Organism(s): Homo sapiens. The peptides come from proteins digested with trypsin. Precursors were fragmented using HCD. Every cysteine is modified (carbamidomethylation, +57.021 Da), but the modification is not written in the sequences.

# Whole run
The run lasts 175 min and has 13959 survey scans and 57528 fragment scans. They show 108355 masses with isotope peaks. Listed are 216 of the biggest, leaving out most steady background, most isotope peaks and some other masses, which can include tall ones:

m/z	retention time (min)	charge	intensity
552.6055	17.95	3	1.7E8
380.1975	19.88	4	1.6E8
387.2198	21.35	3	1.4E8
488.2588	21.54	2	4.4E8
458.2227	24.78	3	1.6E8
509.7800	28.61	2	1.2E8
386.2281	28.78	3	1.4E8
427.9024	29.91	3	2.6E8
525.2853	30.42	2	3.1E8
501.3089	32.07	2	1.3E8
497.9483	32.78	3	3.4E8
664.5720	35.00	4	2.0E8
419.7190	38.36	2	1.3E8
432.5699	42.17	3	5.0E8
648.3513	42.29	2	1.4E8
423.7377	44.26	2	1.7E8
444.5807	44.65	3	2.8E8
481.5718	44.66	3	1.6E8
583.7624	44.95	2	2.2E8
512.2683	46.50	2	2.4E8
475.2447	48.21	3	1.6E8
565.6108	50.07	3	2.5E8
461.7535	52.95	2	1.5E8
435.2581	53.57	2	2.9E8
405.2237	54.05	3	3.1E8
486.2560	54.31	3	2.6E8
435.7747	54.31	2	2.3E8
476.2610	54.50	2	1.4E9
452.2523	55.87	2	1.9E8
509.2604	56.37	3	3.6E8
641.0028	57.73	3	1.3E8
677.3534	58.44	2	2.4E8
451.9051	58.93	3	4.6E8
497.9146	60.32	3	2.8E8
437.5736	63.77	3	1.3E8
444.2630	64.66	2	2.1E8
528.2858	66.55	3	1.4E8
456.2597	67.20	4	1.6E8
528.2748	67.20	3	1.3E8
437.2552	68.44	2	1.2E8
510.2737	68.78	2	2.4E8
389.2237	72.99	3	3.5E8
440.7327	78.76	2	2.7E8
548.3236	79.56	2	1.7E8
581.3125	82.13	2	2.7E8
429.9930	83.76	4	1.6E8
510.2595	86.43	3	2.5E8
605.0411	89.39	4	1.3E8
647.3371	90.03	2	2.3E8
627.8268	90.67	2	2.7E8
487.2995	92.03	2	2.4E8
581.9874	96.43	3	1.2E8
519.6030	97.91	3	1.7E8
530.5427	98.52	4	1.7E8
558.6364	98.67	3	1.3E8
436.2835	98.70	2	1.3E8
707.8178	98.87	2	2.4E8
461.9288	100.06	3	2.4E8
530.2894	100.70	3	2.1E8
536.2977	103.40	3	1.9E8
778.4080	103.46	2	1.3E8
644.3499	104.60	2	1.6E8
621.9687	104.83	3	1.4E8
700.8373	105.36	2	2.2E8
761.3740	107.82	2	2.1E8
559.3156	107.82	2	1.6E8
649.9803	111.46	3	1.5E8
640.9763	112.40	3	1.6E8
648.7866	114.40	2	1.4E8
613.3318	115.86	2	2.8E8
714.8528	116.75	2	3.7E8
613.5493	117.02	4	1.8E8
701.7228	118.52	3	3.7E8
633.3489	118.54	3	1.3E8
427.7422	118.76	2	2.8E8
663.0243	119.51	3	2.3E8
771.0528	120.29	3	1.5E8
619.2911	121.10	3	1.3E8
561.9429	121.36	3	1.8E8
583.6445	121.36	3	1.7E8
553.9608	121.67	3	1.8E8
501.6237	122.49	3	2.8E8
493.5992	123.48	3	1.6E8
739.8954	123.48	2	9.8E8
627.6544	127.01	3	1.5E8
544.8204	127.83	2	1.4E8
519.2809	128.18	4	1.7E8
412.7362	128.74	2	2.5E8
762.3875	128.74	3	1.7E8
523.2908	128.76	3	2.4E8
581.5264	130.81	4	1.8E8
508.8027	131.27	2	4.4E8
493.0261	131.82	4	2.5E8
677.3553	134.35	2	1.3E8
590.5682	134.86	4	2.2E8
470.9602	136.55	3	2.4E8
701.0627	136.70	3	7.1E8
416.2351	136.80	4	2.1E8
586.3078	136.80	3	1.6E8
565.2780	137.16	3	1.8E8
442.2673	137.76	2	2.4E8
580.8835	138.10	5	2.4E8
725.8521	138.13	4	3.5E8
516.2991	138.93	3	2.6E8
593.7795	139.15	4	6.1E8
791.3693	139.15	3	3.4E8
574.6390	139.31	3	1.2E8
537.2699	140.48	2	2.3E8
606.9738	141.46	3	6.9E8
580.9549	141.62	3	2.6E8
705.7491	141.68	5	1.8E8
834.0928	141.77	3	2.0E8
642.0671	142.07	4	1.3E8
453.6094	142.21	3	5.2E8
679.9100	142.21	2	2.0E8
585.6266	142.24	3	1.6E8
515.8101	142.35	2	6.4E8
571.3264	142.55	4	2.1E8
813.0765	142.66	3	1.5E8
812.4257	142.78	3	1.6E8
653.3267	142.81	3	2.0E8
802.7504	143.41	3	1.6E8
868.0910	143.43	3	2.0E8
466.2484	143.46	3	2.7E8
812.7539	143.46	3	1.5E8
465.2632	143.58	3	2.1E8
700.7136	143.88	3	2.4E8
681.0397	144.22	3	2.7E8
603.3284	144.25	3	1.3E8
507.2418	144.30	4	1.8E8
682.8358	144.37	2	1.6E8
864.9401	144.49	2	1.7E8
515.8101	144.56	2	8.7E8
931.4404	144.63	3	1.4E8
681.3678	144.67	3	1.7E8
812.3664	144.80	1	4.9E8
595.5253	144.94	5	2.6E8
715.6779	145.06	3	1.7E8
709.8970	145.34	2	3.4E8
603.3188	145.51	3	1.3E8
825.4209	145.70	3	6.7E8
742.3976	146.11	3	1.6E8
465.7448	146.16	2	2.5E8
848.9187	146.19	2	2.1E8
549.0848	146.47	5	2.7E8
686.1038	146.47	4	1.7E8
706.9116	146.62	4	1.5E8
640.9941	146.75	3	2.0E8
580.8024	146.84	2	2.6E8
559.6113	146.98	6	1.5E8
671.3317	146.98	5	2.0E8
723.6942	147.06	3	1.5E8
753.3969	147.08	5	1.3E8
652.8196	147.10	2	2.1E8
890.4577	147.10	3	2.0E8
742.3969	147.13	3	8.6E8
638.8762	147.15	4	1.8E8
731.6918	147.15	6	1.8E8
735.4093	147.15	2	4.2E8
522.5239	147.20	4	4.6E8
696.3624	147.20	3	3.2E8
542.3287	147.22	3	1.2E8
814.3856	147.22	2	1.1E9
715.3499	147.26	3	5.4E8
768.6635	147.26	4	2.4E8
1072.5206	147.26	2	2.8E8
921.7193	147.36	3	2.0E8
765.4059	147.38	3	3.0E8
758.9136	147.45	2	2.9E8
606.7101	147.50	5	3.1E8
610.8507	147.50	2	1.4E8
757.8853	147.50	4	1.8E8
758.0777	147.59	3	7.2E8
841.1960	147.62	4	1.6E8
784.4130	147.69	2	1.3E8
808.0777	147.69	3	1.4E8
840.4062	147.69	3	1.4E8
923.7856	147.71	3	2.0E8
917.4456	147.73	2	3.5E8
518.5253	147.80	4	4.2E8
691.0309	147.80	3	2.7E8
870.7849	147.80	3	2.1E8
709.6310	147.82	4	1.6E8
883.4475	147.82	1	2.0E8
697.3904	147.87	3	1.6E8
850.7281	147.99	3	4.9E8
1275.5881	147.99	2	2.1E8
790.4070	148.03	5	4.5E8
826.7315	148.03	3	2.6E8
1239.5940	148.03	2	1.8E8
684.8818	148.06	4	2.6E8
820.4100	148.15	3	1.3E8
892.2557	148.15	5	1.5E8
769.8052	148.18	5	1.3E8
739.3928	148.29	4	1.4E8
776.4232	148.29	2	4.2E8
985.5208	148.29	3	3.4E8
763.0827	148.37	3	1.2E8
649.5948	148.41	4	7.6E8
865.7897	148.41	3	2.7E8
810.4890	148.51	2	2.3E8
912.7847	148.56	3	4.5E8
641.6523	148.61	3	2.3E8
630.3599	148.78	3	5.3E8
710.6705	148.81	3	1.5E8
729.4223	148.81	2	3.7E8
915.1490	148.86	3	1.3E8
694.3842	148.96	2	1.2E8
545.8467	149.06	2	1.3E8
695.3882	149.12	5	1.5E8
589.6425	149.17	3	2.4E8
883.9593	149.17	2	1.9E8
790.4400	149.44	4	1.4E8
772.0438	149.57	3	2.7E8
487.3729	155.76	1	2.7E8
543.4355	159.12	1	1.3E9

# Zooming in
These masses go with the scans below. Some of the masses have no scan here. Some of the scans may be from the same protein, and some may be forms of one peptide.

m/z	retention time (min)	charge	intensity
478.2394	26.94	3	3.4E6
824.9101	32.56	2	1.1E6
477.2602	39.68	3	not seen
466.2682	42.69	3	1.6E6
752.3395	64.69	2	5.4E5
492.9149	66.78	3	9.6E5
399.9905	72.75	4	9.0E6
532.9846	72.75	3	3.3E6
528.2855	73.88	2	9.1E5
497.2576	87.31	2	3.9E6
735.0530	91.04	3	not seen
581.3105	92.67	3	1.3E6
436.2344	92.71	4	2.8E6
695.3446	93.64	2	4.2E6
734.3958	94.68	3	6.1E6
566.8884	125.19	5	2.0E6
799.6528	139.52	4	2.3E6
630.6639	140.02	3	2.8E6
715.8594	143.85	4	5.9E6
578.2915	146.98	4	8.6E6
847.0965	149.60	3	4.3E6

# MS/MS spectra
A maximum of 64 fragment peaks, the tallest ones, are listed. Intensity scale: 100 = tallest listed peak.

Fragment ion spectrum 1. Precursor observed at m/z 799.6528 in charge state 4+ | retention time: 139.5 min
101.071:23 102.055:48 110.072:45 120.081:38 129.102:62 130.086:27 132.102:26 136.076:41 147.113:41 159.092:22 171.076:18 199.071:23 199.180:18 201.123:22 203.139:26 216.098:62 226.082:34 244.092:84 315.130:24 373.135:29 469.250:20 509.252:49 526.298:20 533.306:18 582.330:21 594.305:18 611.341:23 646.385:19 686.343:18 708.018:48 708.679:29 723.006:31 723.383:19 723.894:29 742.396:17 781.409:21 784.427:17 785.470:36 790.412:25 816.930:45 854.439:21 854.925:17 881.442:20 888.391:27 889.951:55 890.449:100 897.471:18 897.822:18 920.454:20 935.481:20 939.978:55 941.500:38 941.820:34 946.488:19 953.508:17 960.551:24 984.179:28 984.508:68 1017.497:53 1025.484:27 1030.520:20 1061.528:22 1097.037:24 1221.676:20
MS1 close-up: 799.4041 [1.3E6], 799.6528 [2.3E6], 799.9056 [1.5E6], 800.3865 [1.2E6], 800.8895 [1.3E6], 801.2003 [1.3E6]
Interpretation: NEEMQNVRTSLIAEQQTNFNTVLTREK at M+2 (0.85)
Source protein: RB1-inducible coiled-coil protein 1 (RB1CC1, Q8TDY2)
Peak assignments: 890.449 y15 2+ 13C | 244.092 b2 | 984.508 y25 3+ 13C | 216.098 a2 | 129.102 y1-H2O | 889.951 y15 2+ | 102.055 imm(E) | 147.113 y1 | 120.081 imm(F) | 226.082 b2-H2O | 373.135 b3 | 984.179 y25 3+ | 130.086 y1-NH3 | 960.551 y8 | 611.341 y10 2+ | 101.071 imm(Q) | 854.439 y14 2+ | 781.409 y13-NH3 2+ | 1221.676 y10 | 881.442 y15-NH3 2+ | 946.488 y16 2+ | 646.385 y5 | 897.471 y23 3+ | 533.306 y4

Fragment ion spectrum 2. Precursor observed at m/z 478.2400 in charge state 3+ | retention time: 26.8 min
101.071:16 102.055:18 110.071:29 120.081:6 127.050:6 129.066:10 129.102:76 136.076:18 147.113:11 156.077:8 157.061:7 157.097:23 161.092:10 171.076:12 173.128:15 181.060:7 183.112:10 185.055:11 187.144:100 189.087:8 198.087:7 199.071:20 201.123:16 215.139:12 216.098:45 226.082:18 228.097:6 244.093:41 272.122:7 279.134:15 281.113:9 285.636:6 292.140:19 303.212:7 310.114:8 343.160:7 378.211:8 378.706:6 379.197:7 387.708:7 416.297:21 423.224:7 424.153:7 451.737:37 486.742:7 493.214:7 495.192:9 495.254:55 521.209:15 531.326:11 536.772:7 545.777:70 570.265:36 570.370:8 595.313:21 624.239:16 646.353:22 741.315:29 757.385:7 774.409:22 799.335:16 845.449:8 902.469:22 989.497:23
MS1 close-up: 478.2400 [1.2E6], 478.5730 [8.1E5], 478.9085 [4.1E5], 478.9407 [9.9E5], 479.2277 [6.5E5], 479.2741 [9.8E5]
Interpretation: NEVTSGAQDDLRK (0.99)
Source protein: Mitochondrial inner membrane m-AAA protease component paraplegin (SPG7, Q9UQ90)
Peak assignments: 129.102 y1-H2O | 545.777 y10 2+ | 495.254 y9 2+ | 216.098 a2 | 244.093 b2 | 451.737 y8 2+ | 989.497 y9 | 646.353 y5 | 902.469 y8 | 774.409 y6 | 416.297 y3 | 595.313 y11 2+ | 226.082 b2-H2O | 102.055 imm(E) | 201.123 internal VT | 101.071 imm(Q) | 173.128 internal VT-CO | 171.076 internal TS-H2O | 147.113 y1 | 531.326 y4 | 161.092 internal TS-CO | 129.066 internal GA | 183.112 internal VT-H2O | 189.087 internal TS | 845.449 y7 | 343.160 b3 | 423.224 y7 2+ | 536.772 y10-H2O 2+ | 757.385 y6-NH3 | 486.742 y9-NH3 2+ | 387.708 y6 2+ | 303.212 y2 | 379.197 y6-NH3 2+ | 378.706 y6-H2O 2+

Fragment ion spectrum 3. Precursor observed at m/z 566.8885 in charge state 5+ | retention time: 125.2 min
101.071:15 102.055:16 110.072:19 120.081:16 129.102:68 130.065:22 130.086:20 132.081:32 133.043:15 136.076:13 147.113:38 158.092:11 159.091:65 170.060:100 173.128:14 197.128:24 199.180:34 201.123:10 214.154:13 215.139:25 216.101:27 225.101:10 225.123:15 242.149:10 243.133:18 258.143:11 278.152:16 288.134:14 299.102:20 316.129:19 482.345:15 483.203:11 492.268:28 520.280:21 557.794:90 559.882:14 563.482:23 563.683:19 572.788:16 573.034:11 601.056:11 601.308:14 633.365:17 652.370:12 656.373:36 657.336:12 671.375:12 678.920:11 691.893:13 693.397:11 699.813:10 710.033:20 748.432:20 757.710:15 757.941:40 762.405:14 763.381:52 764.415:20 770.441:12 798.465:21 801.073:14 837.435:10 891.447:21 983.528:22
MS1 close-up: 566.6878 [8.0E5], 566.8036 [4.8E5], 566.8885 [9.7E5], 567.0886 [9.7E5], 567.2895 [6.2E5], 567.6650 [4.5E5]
Interpretation: WELICDQERFQVKNPPHTYIQK at M+1 (0.90)
Source protein: Formin-like protein 2 (FMNL2, Q96PY5)
Peak assignments: 129.102 y1-H2O | 159.091 imm(W) | 763.381 y18 3+ | 147.113 y1 | 492.268 y8 2+ | 983.528 y8 | 130.086 y1-NH3 | 710.033 y17 3+ | 316.129 b2 | 110.072 imm(H) | 120.081 imm(F) | 102.055 imm(E) | 133.043 imm(C(cam)) | 101.071 imm(Q) | 288.134 a2 | 801.073 y19 3+ | 136.076 imm(Y) | 652.370 y5 | 258.143 y2-NH3

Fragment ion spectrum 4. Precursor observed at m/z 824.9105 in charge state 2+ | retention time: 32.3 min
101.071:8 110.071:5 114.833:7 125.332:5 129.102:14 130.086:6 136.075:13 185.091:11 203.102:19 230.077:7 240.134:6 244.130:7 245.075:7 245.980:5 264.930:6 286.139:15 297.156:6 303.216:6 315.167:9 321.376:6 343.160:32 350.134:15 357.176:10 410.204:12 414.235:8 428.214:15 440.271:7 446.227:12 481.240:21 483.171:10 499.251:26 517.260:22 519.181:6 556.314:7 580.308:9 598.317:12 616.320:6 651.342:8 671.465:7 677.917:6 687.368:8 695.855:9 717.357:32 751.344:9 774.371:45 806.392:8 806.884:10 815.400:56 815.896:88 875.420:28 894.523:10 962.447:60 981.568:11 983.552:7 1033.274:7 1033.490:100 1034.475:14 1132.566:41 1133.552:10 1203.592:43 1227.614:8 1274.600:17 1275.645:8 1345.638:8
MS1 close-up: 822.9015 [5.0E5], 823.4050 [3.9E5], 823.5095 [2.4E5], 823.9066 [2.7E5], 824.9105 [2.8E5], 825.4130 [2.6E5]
Interpretation: TTTAAAVASTGPSSRSPS (0.99)
Source protein: Microtubule-associated protein 4 (MAP4, P27816)
Peak assignments: 1033.490 y11 | 815.896 parent-H2O 2+ | 962.447 y10 | 774.371 y8 | 1203.592 b14 | 1132.566 y12 | 717.357 y7 | 343.160 internal STGP | 875.420 y9 | 499.251 b6-H2O | 517.260 b6 | 203.102 b2 | 428.214 b5-H2O | 286.139 b3-H2O | 446.227 b5 | 598.317 b7-H2O | 185.091 b2-H2O | 357.176 b4-H2O | 315.167 internal TAAA | 687.368 b8 | 244.130 internal TAA | 616.320 b7

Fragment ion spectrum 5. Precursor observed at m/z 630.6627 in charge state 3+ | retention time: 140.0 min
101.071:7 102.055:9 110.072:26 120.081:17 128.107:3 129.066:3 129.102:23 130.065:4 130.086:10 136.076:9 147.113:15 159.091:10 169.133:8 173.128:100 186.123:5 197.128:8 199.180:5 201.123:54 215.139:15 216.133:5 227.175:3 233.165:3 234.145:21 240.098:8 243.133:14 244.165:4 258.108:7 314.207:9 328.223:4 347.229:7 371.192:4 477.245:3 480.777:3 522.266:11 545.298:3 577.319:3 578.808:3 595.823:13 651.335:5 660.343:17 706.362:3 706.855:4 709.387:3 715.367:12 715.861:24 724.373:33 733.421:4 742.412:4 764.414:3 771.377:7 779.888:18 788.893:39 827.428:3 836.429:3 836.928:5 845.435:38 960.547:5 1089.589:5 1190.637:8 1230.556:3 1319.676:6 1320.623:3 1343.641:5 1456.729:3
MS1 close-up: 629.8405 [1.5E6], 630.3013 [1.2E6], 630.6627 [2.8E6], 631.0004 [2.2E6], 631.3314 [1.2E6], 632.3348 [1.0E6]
Interpretation: SLLEQETENLRTEISK (0.99)
Source protein: RB1-inducible coiled-coil protein 1 (RB1CC1, Q8TDY2)
Peak assignments: 173.128 a2 | 201.123 b2 | 788.893 y13 2+ | 845.435 y14 2+ | 724.373 y12 2+ | 715.861 y12-NH3 2+ | 129.102 y1-H2O | 234.145 y2 | 779.888 y13-H2O 2+ | 660.343 y11 2+ | 147.113 y1 | 215.139 internal LE-CO | 243.133 internal LE | 595.823 y10 2+ | 715.367 y12-H2O 2+ | 130.086 y1-NH3 | 102.055 imm(E) | 314.207 b3 | 1190.637 y10 | 240.098 internal EQ-H2O | 101.071 imm(Q) | 347.229 y3 | 258.108 internal EQ | 1319.676 y11 | 199.180 internal LL-CO | 651.335 y11-H2O 2+ | 960.547 y8 | 836.928 y14-NH3 2+ | 1089.589 y9 | 216.133 y2-H2O | 371.192 internal LEQ | 733.421 y6 | 480.777 y8 2+ | 836.429 y14-H2O 2+ | 545.298 y9 2+ | 577.319 y5 | 227.175 internal LL

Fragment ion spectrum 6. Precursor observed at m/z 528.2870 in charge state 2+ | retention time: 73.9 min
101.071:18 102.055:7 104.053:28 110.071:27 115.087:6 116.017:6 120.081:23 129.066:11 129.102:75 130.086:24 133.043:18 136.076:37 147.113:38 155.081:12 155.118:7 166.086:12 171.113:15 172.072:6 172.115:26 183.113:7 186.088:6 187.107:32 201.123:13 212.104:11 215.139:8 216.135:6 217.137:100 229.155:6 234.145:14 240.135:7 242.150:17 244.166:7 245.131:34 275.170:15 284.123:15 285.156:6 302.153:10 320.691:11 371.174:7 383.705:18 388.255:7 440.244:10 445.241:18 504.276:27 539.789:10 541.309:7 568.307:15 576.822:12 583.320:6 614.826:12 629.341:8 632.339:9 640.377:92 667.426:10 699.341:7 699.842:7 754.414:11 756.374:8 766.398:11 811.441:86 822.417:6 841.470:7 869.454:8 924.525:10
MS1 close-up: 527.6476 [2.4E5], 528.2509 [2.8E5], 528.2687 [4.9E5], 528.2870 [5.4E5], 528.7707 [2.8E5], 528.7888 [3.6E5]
Interpretation: MLGNPSRLPA (0.99)
Source protein: Peptidyl-prolyl cis-trans isomerase FKBP8 (FKBP8, Q14318)
Peak assignments: 217.137 a2 | 640.377 y6 | 811.441 y8 | 245.131 b2 | 187.107 y2 | 104.053 imm(M) | 754.414 y7 | 320.691 y6 2+ | 924.525 y9 | 302.153 b3 | 756.374 b7 | 285.156 internal LGN

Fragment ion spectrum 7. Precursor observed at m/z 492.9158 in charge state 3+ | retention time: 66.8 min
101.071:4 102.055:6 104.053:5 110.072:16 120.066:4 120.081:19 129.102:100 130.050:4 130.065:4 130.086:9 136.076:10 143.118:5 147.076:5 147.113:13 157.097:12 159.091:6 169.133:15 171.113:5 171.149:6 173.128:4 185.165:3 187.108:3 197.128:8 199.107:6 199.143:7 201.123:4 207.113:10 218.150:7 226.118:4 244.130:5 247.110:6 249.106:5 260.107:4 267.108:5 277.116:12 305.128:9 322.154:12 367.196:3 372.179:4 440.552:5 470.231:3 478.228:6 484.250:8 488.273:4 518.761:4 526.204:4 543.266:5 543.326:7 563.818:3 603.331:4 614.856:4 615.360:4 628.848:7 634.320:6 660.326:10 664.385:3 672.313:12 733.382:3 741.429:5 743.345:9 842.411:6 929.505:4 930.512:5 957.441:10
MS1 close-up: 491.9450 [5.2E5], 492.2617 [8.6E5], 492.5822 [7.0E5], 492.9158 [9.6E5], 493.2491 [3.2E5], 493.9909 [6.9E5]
Interpretation: GVSFKDVAGMHEAK at M+1 (0.99)
Source protein: Mitochondrial inner membrane m-AAA protease component paraplegin (SPG7, Q9UQ90)
Peak assignments: 129.102 a2 | 120.081 imm(F) | 110.072 imm(H) | 147.113 y1 | 672.313 y6 | 157.097 b2 | 957.441 y9 | 660.326 y12 2+ | 130.086 y1-NH3 | 743.345 y7 | 484.250 y4 | 218.150 y2 | 478.228 internal SFKD | 842.411 y8 | 634.320 b6 | 102.055 imm(E) | 104.053 imm(M) | 440.552 y12 3+ | 244.130 b3 | 543.266 y10 2+ | 267.108 internal HE | 171.113 internal VA | 143.118 internal VA-CO | 201.123 y2-NH3 | 226.118 b3-H2O | 260.107 internal AGM | 372.179 y7 2+ | 733.382 b7 | 367.196 b7 2+ | 187.108 internal VS

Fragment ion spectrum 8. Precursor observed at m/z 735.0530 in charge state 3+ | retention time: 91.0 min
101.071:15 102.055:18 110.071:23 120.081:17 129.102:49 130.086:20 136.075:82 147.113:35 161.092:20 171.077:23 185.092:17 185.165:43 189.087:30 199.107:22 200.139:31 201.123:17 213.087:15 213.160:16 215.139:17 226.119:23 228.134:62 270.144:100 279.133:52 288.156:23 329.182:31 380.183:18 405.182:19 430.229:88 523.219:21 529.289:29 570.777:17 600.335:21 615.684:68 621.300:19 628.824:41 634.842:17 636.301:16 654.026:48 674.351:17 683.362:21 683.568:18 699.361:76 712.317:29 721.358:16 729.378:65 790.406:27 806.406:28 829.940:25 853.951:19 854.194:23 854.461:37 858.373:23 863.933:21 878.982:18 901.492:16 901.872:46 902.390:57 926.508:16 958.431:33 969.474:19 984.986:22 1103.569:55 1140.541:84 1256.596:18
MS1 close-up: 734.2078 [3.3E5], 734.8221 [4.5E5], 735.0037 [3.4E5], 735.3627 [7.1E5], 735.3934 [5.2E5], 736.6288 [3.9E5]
Interpretation: not identified

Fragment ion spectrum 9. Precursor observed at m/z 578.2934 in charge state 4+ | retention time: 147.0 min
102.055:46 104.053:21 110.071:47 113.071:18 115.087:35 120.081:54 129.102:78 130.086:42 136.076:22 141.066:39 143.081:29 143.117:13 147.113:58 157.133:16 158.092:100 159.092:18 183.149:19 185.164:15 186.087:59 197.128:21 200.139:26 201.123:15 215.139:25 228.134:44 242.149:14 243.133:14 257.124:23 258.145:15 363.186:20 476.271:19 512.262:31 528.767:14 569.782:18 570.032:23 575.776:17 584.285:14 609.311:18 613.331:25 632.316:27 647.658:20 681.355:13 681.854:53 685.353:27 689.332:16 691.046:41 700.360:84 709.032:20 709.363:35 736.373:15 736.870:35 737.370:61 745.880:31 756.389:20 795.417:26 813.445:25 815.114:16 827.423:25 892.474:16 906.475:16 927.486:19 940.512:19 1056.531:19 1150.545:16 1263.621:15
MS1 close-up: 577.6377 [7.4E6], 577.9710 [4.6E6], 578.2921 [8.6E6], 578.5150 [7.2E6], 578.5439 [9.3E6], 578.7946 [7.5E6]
Interpretation: NAALERVEELEENISHLSEK (0.99)
Source protein: Formin-like protein 2 (FMNL2, Q96PY5)
Peak assignments: 158.092 a2 | 700.360 y6 | 129.102 y1-H2O | 186.087 b2 | 147.113 y1 | 110.071 imm(H) | 102.055 imm(E) | 130.086 y1-NH3 | 709.363 y18 3+ 13C | 685.353 y17 3+ | 813.445 y7 | 613.331 y5 | 257.124 b3 | 647.658 y16 3+ | 709.032 y18 3+ | 363.186 y3 | 1056.531 y9 | 927.486 y8 | 476.271 y4 | 258.145 y2-H2O | 584.285 y10-H2O 2+ | 528.767 y9 2+

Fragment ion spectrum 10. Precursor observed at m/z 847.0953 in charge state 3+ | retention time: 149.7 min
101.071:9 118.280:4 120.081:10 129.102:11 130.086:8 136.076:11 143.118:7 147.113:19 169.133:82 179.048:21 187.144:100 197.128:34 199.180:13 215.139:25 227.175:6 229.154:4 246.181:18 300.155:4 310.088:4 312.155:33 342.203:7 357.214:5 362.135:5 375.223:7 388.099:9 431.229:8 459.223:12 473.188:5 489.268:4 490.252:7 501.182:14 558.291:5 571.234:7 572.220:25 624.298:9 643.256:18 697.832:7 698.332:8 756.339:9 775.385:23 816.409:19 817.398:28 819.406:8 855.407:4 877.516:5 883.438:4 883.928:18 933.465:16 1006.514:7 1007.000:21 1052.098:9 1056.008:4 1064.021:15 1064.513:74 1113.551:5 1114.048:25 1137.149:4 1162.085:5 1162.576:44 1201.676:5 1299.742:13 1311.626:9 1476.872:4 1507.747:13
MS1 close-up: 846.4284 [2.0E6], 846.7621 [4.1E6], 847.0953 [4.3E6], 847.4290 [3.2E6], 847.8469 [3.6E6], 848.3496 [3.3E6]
Interpretation: TLPVDFVECLMRFLPTEN(+0.98)EVK at M+1 (0.90)
Source protein: Formin-like protein 2 (FMNL2, Q96PY5)
Peak assignments: 187.144 a2 | 1064.513 y17 2+ | 1162.576 y19 2+ | 197.128 b2-H2O | 312.155 internal PVD | 817.398 y7 | 572.220 internal PTEN(+0.98)E | 215.139 b2 | 1114.048 y18 2+ | 775.385 y19 3+ | 1007.000 y16 2+ | 147.113 y1 | 246.181 y2 | 883.928 y14 2+ | 933.465 y15 2+ | 459.223 internal PVDF | 129.102 y1-H2O | 120.081 imm(F) | 819.406 y13 2+ | 130.086 y1-NH3 | 375.223 y3 | 490.252 y4 | 473.188 internal EN(+0.98)EV | 558.291 internal PVDFV | 357.214 y3-H2O | 229.154 y2-NH3 | 1056.008 y17-NH3 2+

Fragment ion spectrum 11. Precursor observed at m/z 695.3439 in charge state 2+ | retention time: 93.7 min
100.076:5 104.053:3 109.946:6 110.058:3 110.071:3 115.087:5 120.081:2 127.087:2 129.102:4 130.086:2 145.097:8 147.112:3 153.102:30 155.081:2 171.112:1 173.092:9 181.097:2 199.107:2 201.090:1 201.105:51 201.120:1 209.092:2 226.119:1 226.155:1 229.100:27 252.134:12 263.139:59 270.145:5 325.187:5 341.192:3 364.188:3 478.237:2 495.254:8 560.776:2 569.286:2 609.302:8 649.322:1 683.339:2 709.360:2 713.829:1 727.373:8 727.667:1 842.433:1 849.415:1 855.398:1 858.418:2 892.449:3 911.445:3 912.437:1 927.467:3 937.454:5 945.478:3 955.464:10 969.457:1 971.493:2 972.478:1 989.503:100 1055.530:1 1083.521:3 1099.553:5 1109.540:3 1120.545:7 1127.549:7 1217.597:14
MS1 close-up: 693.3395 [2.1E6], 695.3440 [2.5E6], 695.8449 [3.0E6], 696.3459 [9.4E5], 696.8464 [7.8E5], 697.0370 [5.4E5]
Interpretation: ATPMPSRPSTTPF (0.99)
Source protein: Microtubule-associated protein 4 (MAP4, P27816)
Peak assignments: 989.503 y9 | 263.139 y2 | 201.105 internal PM-CO | 229.100 internal PM | 1217.597 y11 | 252.134 b3-H2O | 173.092 b2 | 145.097 a2 | 609.302 y11 2+ | 495.254 y9 2+ | 1127.549 b11 | 1120.545 y10 | 1099.553 a11 | 270.145 b3 | 364.188 y3 | 104.053 imm(M) | 341.192 internal PSR | 892.449 y8 | 1109.540 b11-H2O | 120.081 imm(F) | 971.493 y9-H2O | 199.107 internal TP | 569.286 internal PMPSR | 155.081 b2-H2O | 181.097 internal TP-H2O | 560.776 y10 2+ | 972.478 y9-NH3 | 649.322 y6 | 171.112 internal TP-CO

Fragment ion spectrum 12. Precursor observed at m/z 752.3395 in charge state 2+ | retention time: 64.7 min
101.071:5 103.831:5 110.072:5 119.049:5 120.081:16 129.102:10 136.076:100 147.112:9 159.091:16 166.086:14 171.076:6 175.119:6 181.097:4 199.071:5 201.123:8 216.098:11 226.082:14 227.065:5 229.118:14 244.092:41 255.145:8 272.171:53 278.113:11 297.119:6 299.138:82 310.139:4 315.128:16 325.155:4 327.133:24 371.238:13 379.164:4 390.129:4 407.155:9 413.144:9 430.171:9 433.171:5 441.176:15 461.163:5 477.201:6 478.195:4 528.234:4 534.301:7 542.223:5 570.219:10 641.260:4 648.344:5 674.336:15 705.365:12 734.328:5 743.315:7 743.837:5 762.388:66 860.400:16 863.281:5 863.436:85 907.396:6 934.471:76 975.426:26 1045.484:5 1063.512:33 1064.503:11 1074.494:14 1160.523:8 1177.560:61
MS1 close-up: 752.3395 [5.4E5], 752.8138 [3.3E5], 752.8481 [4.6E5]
Interpretation: YYNEATGGNYVPR (0.90)
Source protein: Tubulin beta-4A chain (TUBB4A, P04350)
Peak assignments: 136.076 imm(Y) | 863.436 y8 | 299.138 a2 | 934.471 y9 | 762.388 y7 | 1177.560 y11 | 272.171 y2 | 244.092 internal NE | 1063.512 y10 | 327.133 b2 | 315.128 internal NEA | 441.176 b3 | 226.082 internal NE-H2O | 371.238 y3 | 705.365 y6 | 278.113 internal YN | 216.098 internal TGG | 570.219 b4 | 407.155 internal YNE | 255.145 y2-NH3 | 1160.523 y11-NH3 | 534.301 y4 | 297.119 internal NEA-H2O | 175.119 y1 | 648.344 y5 | 743.837 parent-NH3 2+ | 542.223 a4 | 478.195 internal YNEA | 641.260 b5

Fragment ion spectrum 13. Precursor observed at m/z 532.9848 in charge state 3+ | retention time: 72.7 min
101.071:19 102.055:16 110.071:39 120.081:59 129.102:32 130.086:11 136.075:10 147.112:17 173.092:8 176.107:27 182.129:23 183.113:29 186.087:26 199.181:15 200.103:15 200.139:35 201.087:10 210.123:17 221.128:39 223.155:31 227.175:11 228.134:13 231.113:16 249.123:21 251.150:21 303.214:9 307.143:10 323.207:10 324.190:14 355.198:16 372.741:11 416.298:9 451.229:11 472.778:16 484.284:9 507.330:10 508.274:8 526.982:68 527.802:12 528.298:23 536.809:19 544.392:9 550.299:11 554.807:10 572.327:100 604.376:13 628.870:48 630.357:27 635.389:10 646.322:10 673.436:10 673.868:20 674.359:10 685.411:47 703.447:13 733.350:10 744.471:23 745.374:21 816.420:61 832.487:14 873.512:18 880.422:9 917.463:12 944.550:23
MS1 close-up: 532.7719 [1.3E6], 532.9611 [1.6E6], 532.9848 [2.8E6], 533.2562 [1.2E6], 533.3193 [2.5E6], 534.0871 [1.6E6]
Interpretation: QVLLAQAEAEKIRK (0.99)
Source protein: Flotillin-2 (FLOT2, Q14254)
Peak assignments: 572.327 y10 2+ | 526.982 parent-H2O 3+ | 628.870 y11 2+ | 685.411 y12 2+ | 200.139 a2 | 129.102 y1-H2O | 944.550 y8 | 744.471 y6 | 528.298 y9-NH3 2+ | 101.071 a1 | 536.809 y9 2+ | 873.512 y7 | 210.123 b2-H2O | 147.112 y1 | 102.055 imm(E) | 472.778 y8 2+ | 200.103 internal AQ | 199.181 internal LL-CO | 324.190 b3-NH3 | 228.134 b2 | 527.802 y9-H2O 2+ | 130.086 y1-NH3 | 227.175 internal LL | 372.741 y6 2+ | 507.330 b5-H2O | 673.436 y5 | 635.389 b6-H2O | 201.087 internal AE | 323.207 b3-H2O | 303.214 y2 | 544.392 y4 | 416.298 y3 | 173.092 internal AE-CO
Further peaks fit a co-eluting peptide: HIAEVSQEVTRSLK, 3+, precursor 532.96. Ions: 251.150 b2 | 451.229 b4 | 550.299 b5 | 604.376 y5 | 703.447 y6 | 832.487 y7

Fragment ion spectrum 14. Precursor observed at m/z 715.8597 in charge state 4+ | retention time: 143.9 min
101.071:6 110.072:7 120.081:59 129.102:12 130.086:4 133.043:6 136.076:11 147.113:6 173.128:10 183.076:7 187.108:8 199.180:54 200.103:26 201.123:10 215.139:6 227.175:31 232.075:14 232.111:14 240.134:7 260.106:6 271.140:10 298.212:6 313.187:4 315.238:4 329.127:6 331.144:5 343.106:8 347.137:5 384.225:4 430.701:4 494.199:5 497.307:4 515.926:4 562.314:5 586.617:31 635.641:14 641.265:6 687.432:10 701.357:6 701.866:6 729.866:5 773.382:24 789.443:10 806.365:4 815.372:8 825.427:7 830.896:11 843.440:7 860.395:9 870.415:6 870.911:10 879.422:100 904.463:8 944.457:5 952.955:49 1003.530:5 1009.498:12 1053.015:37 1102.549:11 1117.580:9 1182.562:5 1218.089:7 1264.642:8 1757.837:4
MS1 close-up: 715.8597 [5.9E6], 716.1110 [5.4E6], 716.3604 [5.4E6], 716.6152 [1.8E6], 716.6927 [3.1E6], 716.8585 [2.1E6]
Interpretation: LIAQACVSIFPDSGHFNVDNIRVCK (0.99)
Source protein: T-complex protein 1 subunit theta (CCT8, P50990)
Peak assignments: 879.422 y15 2+ | 120.081 imm(F) | 199.180 a2 | 952.955 y16 2+ | 1053.015 y18 2+ | 586.617 y15 3+ | 227.175 b2 | 200.103 internal AQ | 773.382 y13 2+ | 232.111 internal CV-CO | 232.075 internal AC | 635.641 y16 3+ | 129.102 y1-H2O | 1009.498 y17 2+ | 1102.549 y19 2+ | 830.896 y14 2+ | 870.911 y15-NH3 2+ | 173.128 internal SI-CO | 271.140 internal AQA | 789.443 y6 | 201.123 internal SI | 1117.580 y9 | 1264.642 y10 | 904.463 y7 | 187.108 internal VS | 825.427 b8-H2O | 1218.089 y21 2+ | 110.072 imm(H) | 843.440 b8 | 260.106 internal CV | 298.212 b3 | 870.415 y15-H2O 2+ | 701.357 y11 2+ | 101.071 imm(Q) | 133.043 imm(C(cam)) | 641.265 internal PDSGHF | 329.127 internal CVS-H2O | 147.113 y1 | 494.199 internal PDSGH | 562.314 y4 | 1182.562 y20 2+ | 1003.530 y8 | 729.866 y12 2+ | 347.137 internal CVS | 331.144 internal ACV | 313.187 internal IAQ | 384.225 internal IAQA | 497.307 b5 | 515.926 y13 3+ | 1757.837 y15 | 130.086 y1-NH3

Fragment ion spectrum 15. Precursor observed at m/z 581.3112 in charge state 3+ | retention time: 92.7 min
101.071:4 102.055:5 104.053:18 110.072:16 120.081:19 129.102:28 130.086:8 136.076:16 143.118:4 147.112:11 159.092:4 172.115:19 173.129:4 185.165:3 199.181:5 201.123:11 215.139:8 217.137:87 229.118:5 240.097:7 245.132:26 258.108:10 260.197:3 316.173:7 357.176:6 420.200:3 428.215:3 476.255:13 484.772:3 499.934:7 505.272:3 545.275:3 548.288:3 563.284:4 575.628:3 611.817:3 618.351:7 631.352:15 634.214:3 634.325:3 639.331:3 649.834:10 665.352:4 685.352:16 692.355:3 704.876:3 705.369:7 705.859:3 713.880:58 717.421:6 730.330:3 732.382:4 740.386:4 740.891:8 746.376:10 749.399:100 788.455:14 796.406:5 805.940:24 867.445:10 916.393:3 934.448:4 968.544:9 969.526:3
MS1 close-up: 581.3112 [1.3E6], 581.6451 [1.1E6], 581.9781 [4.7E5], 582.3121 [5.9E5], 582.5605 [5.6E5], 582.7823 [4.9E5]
Interpretation: MIAPQRWIDAQREK (0.99)
Source protein: Mitochondrial inner membrane m-AAA protease component paraplegin (SPG7, Q9UQ90)
Peak assignments: 749.399 y12 2+ | 217.137 a2 | 713.880 y11 2+ | 129.102 y1-H2O | 245.132 b2 | 805.940 y13 2+ | 104.053 imm(M) | 631.352 y5 | 476.255 y11 3+ | 147.112 y1 | 201.123 internal ID-CO | 746.376 y6 | 740.891 y12-NH3 2+ | 130.086 y1-NH3 | 705.369 y11-NH3 2+ | 499.934 y12 3+ | 229.118 internal ID | 102.055 imm(E) | 796.406 internal PQRWID | 740.386 y12-H2O 2+ | 159.092 imm(W) | 101.071 imm(Q) | 665.352 y10 2+ | 704.876 y11-H2O 2+ | 428.215 internal IDAQ

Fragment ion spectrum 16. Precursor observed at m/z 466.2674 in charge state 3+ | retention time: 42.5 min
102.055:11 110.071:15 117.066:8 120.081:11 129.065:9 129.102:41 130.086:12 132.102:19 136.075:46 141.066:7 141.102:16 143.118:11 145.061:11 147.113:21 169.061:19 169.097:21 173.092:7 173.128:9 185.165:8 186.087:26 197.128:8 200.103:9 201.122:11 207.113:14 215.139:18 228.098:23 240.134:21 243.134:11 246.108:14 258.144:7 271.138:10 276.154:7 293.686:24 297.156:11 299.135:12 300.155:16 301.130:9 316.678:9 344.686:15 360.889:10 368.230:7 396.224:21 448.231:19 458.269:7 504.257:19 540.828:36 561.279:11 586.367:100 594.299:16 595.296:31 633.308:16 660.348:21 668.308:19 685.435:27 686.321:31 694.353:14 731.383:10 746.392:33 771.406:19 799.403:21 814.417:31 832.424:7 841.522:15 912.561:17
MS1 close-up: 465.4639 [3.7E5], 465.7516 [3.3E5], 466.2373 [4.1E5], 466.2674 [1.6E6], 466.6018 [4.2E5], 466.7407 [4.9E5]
Interpretation: SGTAPAAGVVPSRVK (0.99)
Source protein: Microtubule-associated protein 4 (MAP4, P27816)
Peak assignments: 586.367 y5 | 129.102 y1-H2O | 540.828 y11 2+ | 685.435 y6 | 293.686 y5 2+ | 228.098 b3-H2O | 147.113 y1 | 396.224 internal PAAGV | 240.134 internal APA | 912.561 y9 | 841.522 y8 | 694.353 b9-H2O | 246.108 b3 | 130.086 y1-NH3 | 299.135 b4-H2O | 145.061 b2 | 297.156 internal PAAG | 200.103 internal AAG | 117.066 a2

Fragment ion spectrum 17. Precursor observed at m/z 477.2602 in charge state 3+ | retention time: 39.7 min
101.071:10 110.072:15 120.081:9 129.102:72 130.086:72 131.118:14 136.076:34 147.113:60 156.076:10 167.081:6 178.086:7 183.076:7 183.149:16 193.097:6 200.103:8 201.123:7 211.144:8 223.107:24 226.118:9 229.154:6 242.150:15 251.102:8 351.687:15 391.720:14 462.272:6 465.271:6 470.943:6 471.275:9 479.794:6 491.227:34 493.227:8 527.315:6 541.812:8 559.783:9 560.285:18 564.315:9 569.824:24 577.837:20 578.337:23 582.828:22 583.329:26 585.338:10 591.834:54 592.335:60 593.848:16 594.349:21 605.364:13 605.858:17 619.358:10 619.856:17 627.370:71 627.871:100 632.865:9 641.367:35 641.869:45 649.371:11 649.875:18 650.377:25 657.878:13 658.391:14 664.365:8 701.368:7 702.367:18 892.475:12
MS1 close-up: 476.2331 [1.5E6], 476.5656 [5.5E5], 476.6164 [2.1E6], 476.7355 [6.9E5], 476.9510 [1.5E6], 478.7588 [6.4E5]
Interpretation: AQGPAIDLSSSKQK (0.90)
Source protein: Formin-like protein 2 (FMNL2, Q96PY5)
Peak assignments: 130.086 y1-NH3 | 129.102 y1-H2O | 147.113 y1 | 892.475 y8 | 101.071 imm(Q) | 200.103 b2 | 664.365 y6 | 183.076 b2-NH3

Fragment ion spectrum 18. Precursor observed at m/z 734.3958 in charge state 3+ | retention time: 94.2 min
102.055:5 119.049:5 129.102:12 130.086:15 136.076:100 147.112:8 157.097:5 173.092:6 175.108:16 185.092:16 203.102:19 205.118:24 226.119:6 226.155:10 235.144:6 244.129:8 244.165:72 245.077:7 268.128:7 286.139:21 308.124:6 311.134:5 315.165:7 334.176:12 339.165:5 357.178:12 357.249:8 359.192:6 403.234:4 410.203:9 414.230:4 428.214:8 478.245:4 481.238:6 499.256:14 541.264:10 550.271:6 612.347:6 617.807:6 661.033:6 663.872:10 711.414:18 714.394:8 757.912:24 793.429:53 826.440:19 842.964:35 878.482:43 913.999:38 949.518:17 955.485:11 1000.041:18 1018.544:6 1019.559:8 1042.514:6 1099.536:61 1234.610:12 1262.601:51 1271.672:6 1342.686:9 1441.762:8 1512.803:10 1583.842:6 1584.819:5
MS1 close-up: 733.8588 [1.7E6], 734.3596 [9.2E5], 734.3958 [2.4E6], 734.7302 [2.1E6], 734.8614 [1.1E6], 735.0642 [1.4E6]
Interpretation: TTTAAAVASTGPSSRSPSTLLPK (0.99)
Source protein: Microtubule-associated protein 4 (MAP4, P27816)
Peak assignments: 244.165 y2 | 793.429 y16 2+ | 878.482 y18 2+ | 913.999 y19 2+ | 842.964 y17 2+ | 757.912 y15 2+ | 286.139 b3-H2O | 203.102 b2 | 1000.041 y21 2+ | 949.518 y20 2+ | 175.108 a2 | 185.092 b2-H2O | 130.086 y1-NH3 | 129.102 y1-H2O | 357.178 b4-H2O | 226.155 y2-H2O | 663.872 y13 2+ | 147.112 y1 | 244.129 internal TAA | 714.394 y14 2+ | 428.214 b5-H2O | 357.249 y3 | 315.165 internal TAAA | 173.092 internal TA | 226.119 internal TAA-H2O | 359.192 internal VAST

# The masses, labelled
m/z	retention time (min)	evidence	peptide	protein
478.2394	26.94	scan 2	NEVTSGAQDDLRK	SPG7
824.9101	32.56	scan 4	TTTAAAVASTGPSSRSPS	MAP4
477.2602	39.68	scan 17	AQGPAIDLSSSKQK	FMNL2
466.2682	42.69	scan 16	SGTAPAAGVVPSRVK	MAP4
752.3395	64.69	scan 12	YYNEATGGNYVPR	TUBB4A
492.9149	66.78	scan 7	GVSFKDVAGMHEAK at M+1	SPG7
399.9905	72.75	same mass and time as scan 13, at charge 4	QVLLAQAEAEKIRK	FLOT2
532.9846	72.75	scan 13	QVLLAQAEAEKIRK	FLOT2
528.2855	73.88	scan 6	MLGNPSRLPA	FKBP8
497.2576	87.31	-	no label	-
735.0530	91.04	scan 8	no label	-
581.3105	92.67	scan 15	MIAPQRWIDAQREK	SPG7
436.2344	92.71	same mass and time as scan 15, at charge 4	MIAPQRWIDAQREK	SPG7
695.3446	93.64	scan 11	ATPMPSRPSTTPF	MAP4
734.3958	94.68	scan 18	TTTAAAVASTGPSSRSPSTLLPK	MAP4
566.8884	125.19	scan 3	WELICDQERFQVKNPPHTYIQK at M+1	FMNL2
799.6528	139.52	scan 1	NEEMQNVRTSLIAEQQTNFNTVLTREK at M+2	RB1CC1
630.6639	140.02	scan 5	SLLEQETENLRTEISK	RB1CC1
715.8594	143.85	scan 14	LIAQACVSIFPDSGHFNVDNIRVCK	CCT8
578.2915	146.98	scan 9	NAALERVEELEENISHLSEK	FMNL2
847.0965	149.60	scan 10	TLPVDFVECLMRFLPTEN(+0.98)EVK at M+1	FMNL2

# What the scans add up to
- Scans 1 and 5: 2 peptides of RB1-inducible coiled-coil protein 1 (RB1CC1, Q8TDY2). These scans cover residues 1091-1106 and 1314-1340 of its 1594 residues.
- Scans 2, 7 and 15: 3 peptides of Mitochondrial inner membrane m-AAA protease component paraplegin (SPG7, Q9UQ90). These scans cover residues 305-318, 641-653 and 757-770 of its 795 residues.
- Scans 3, 9, 10 and 17: 4 peptides of Formin-like protein 2 (FMNL2, Q96PY5). These scans cover residues 61-82, 389-408, 669-682 and 727-747 of its 1086 residues.
- Scans 4, 11, 16 and 18: 4 peptides of Microtubule-associated protein 4 (MAP4, P27816). These scans cover residues 810-832 and 876-903 of its 1152 residues.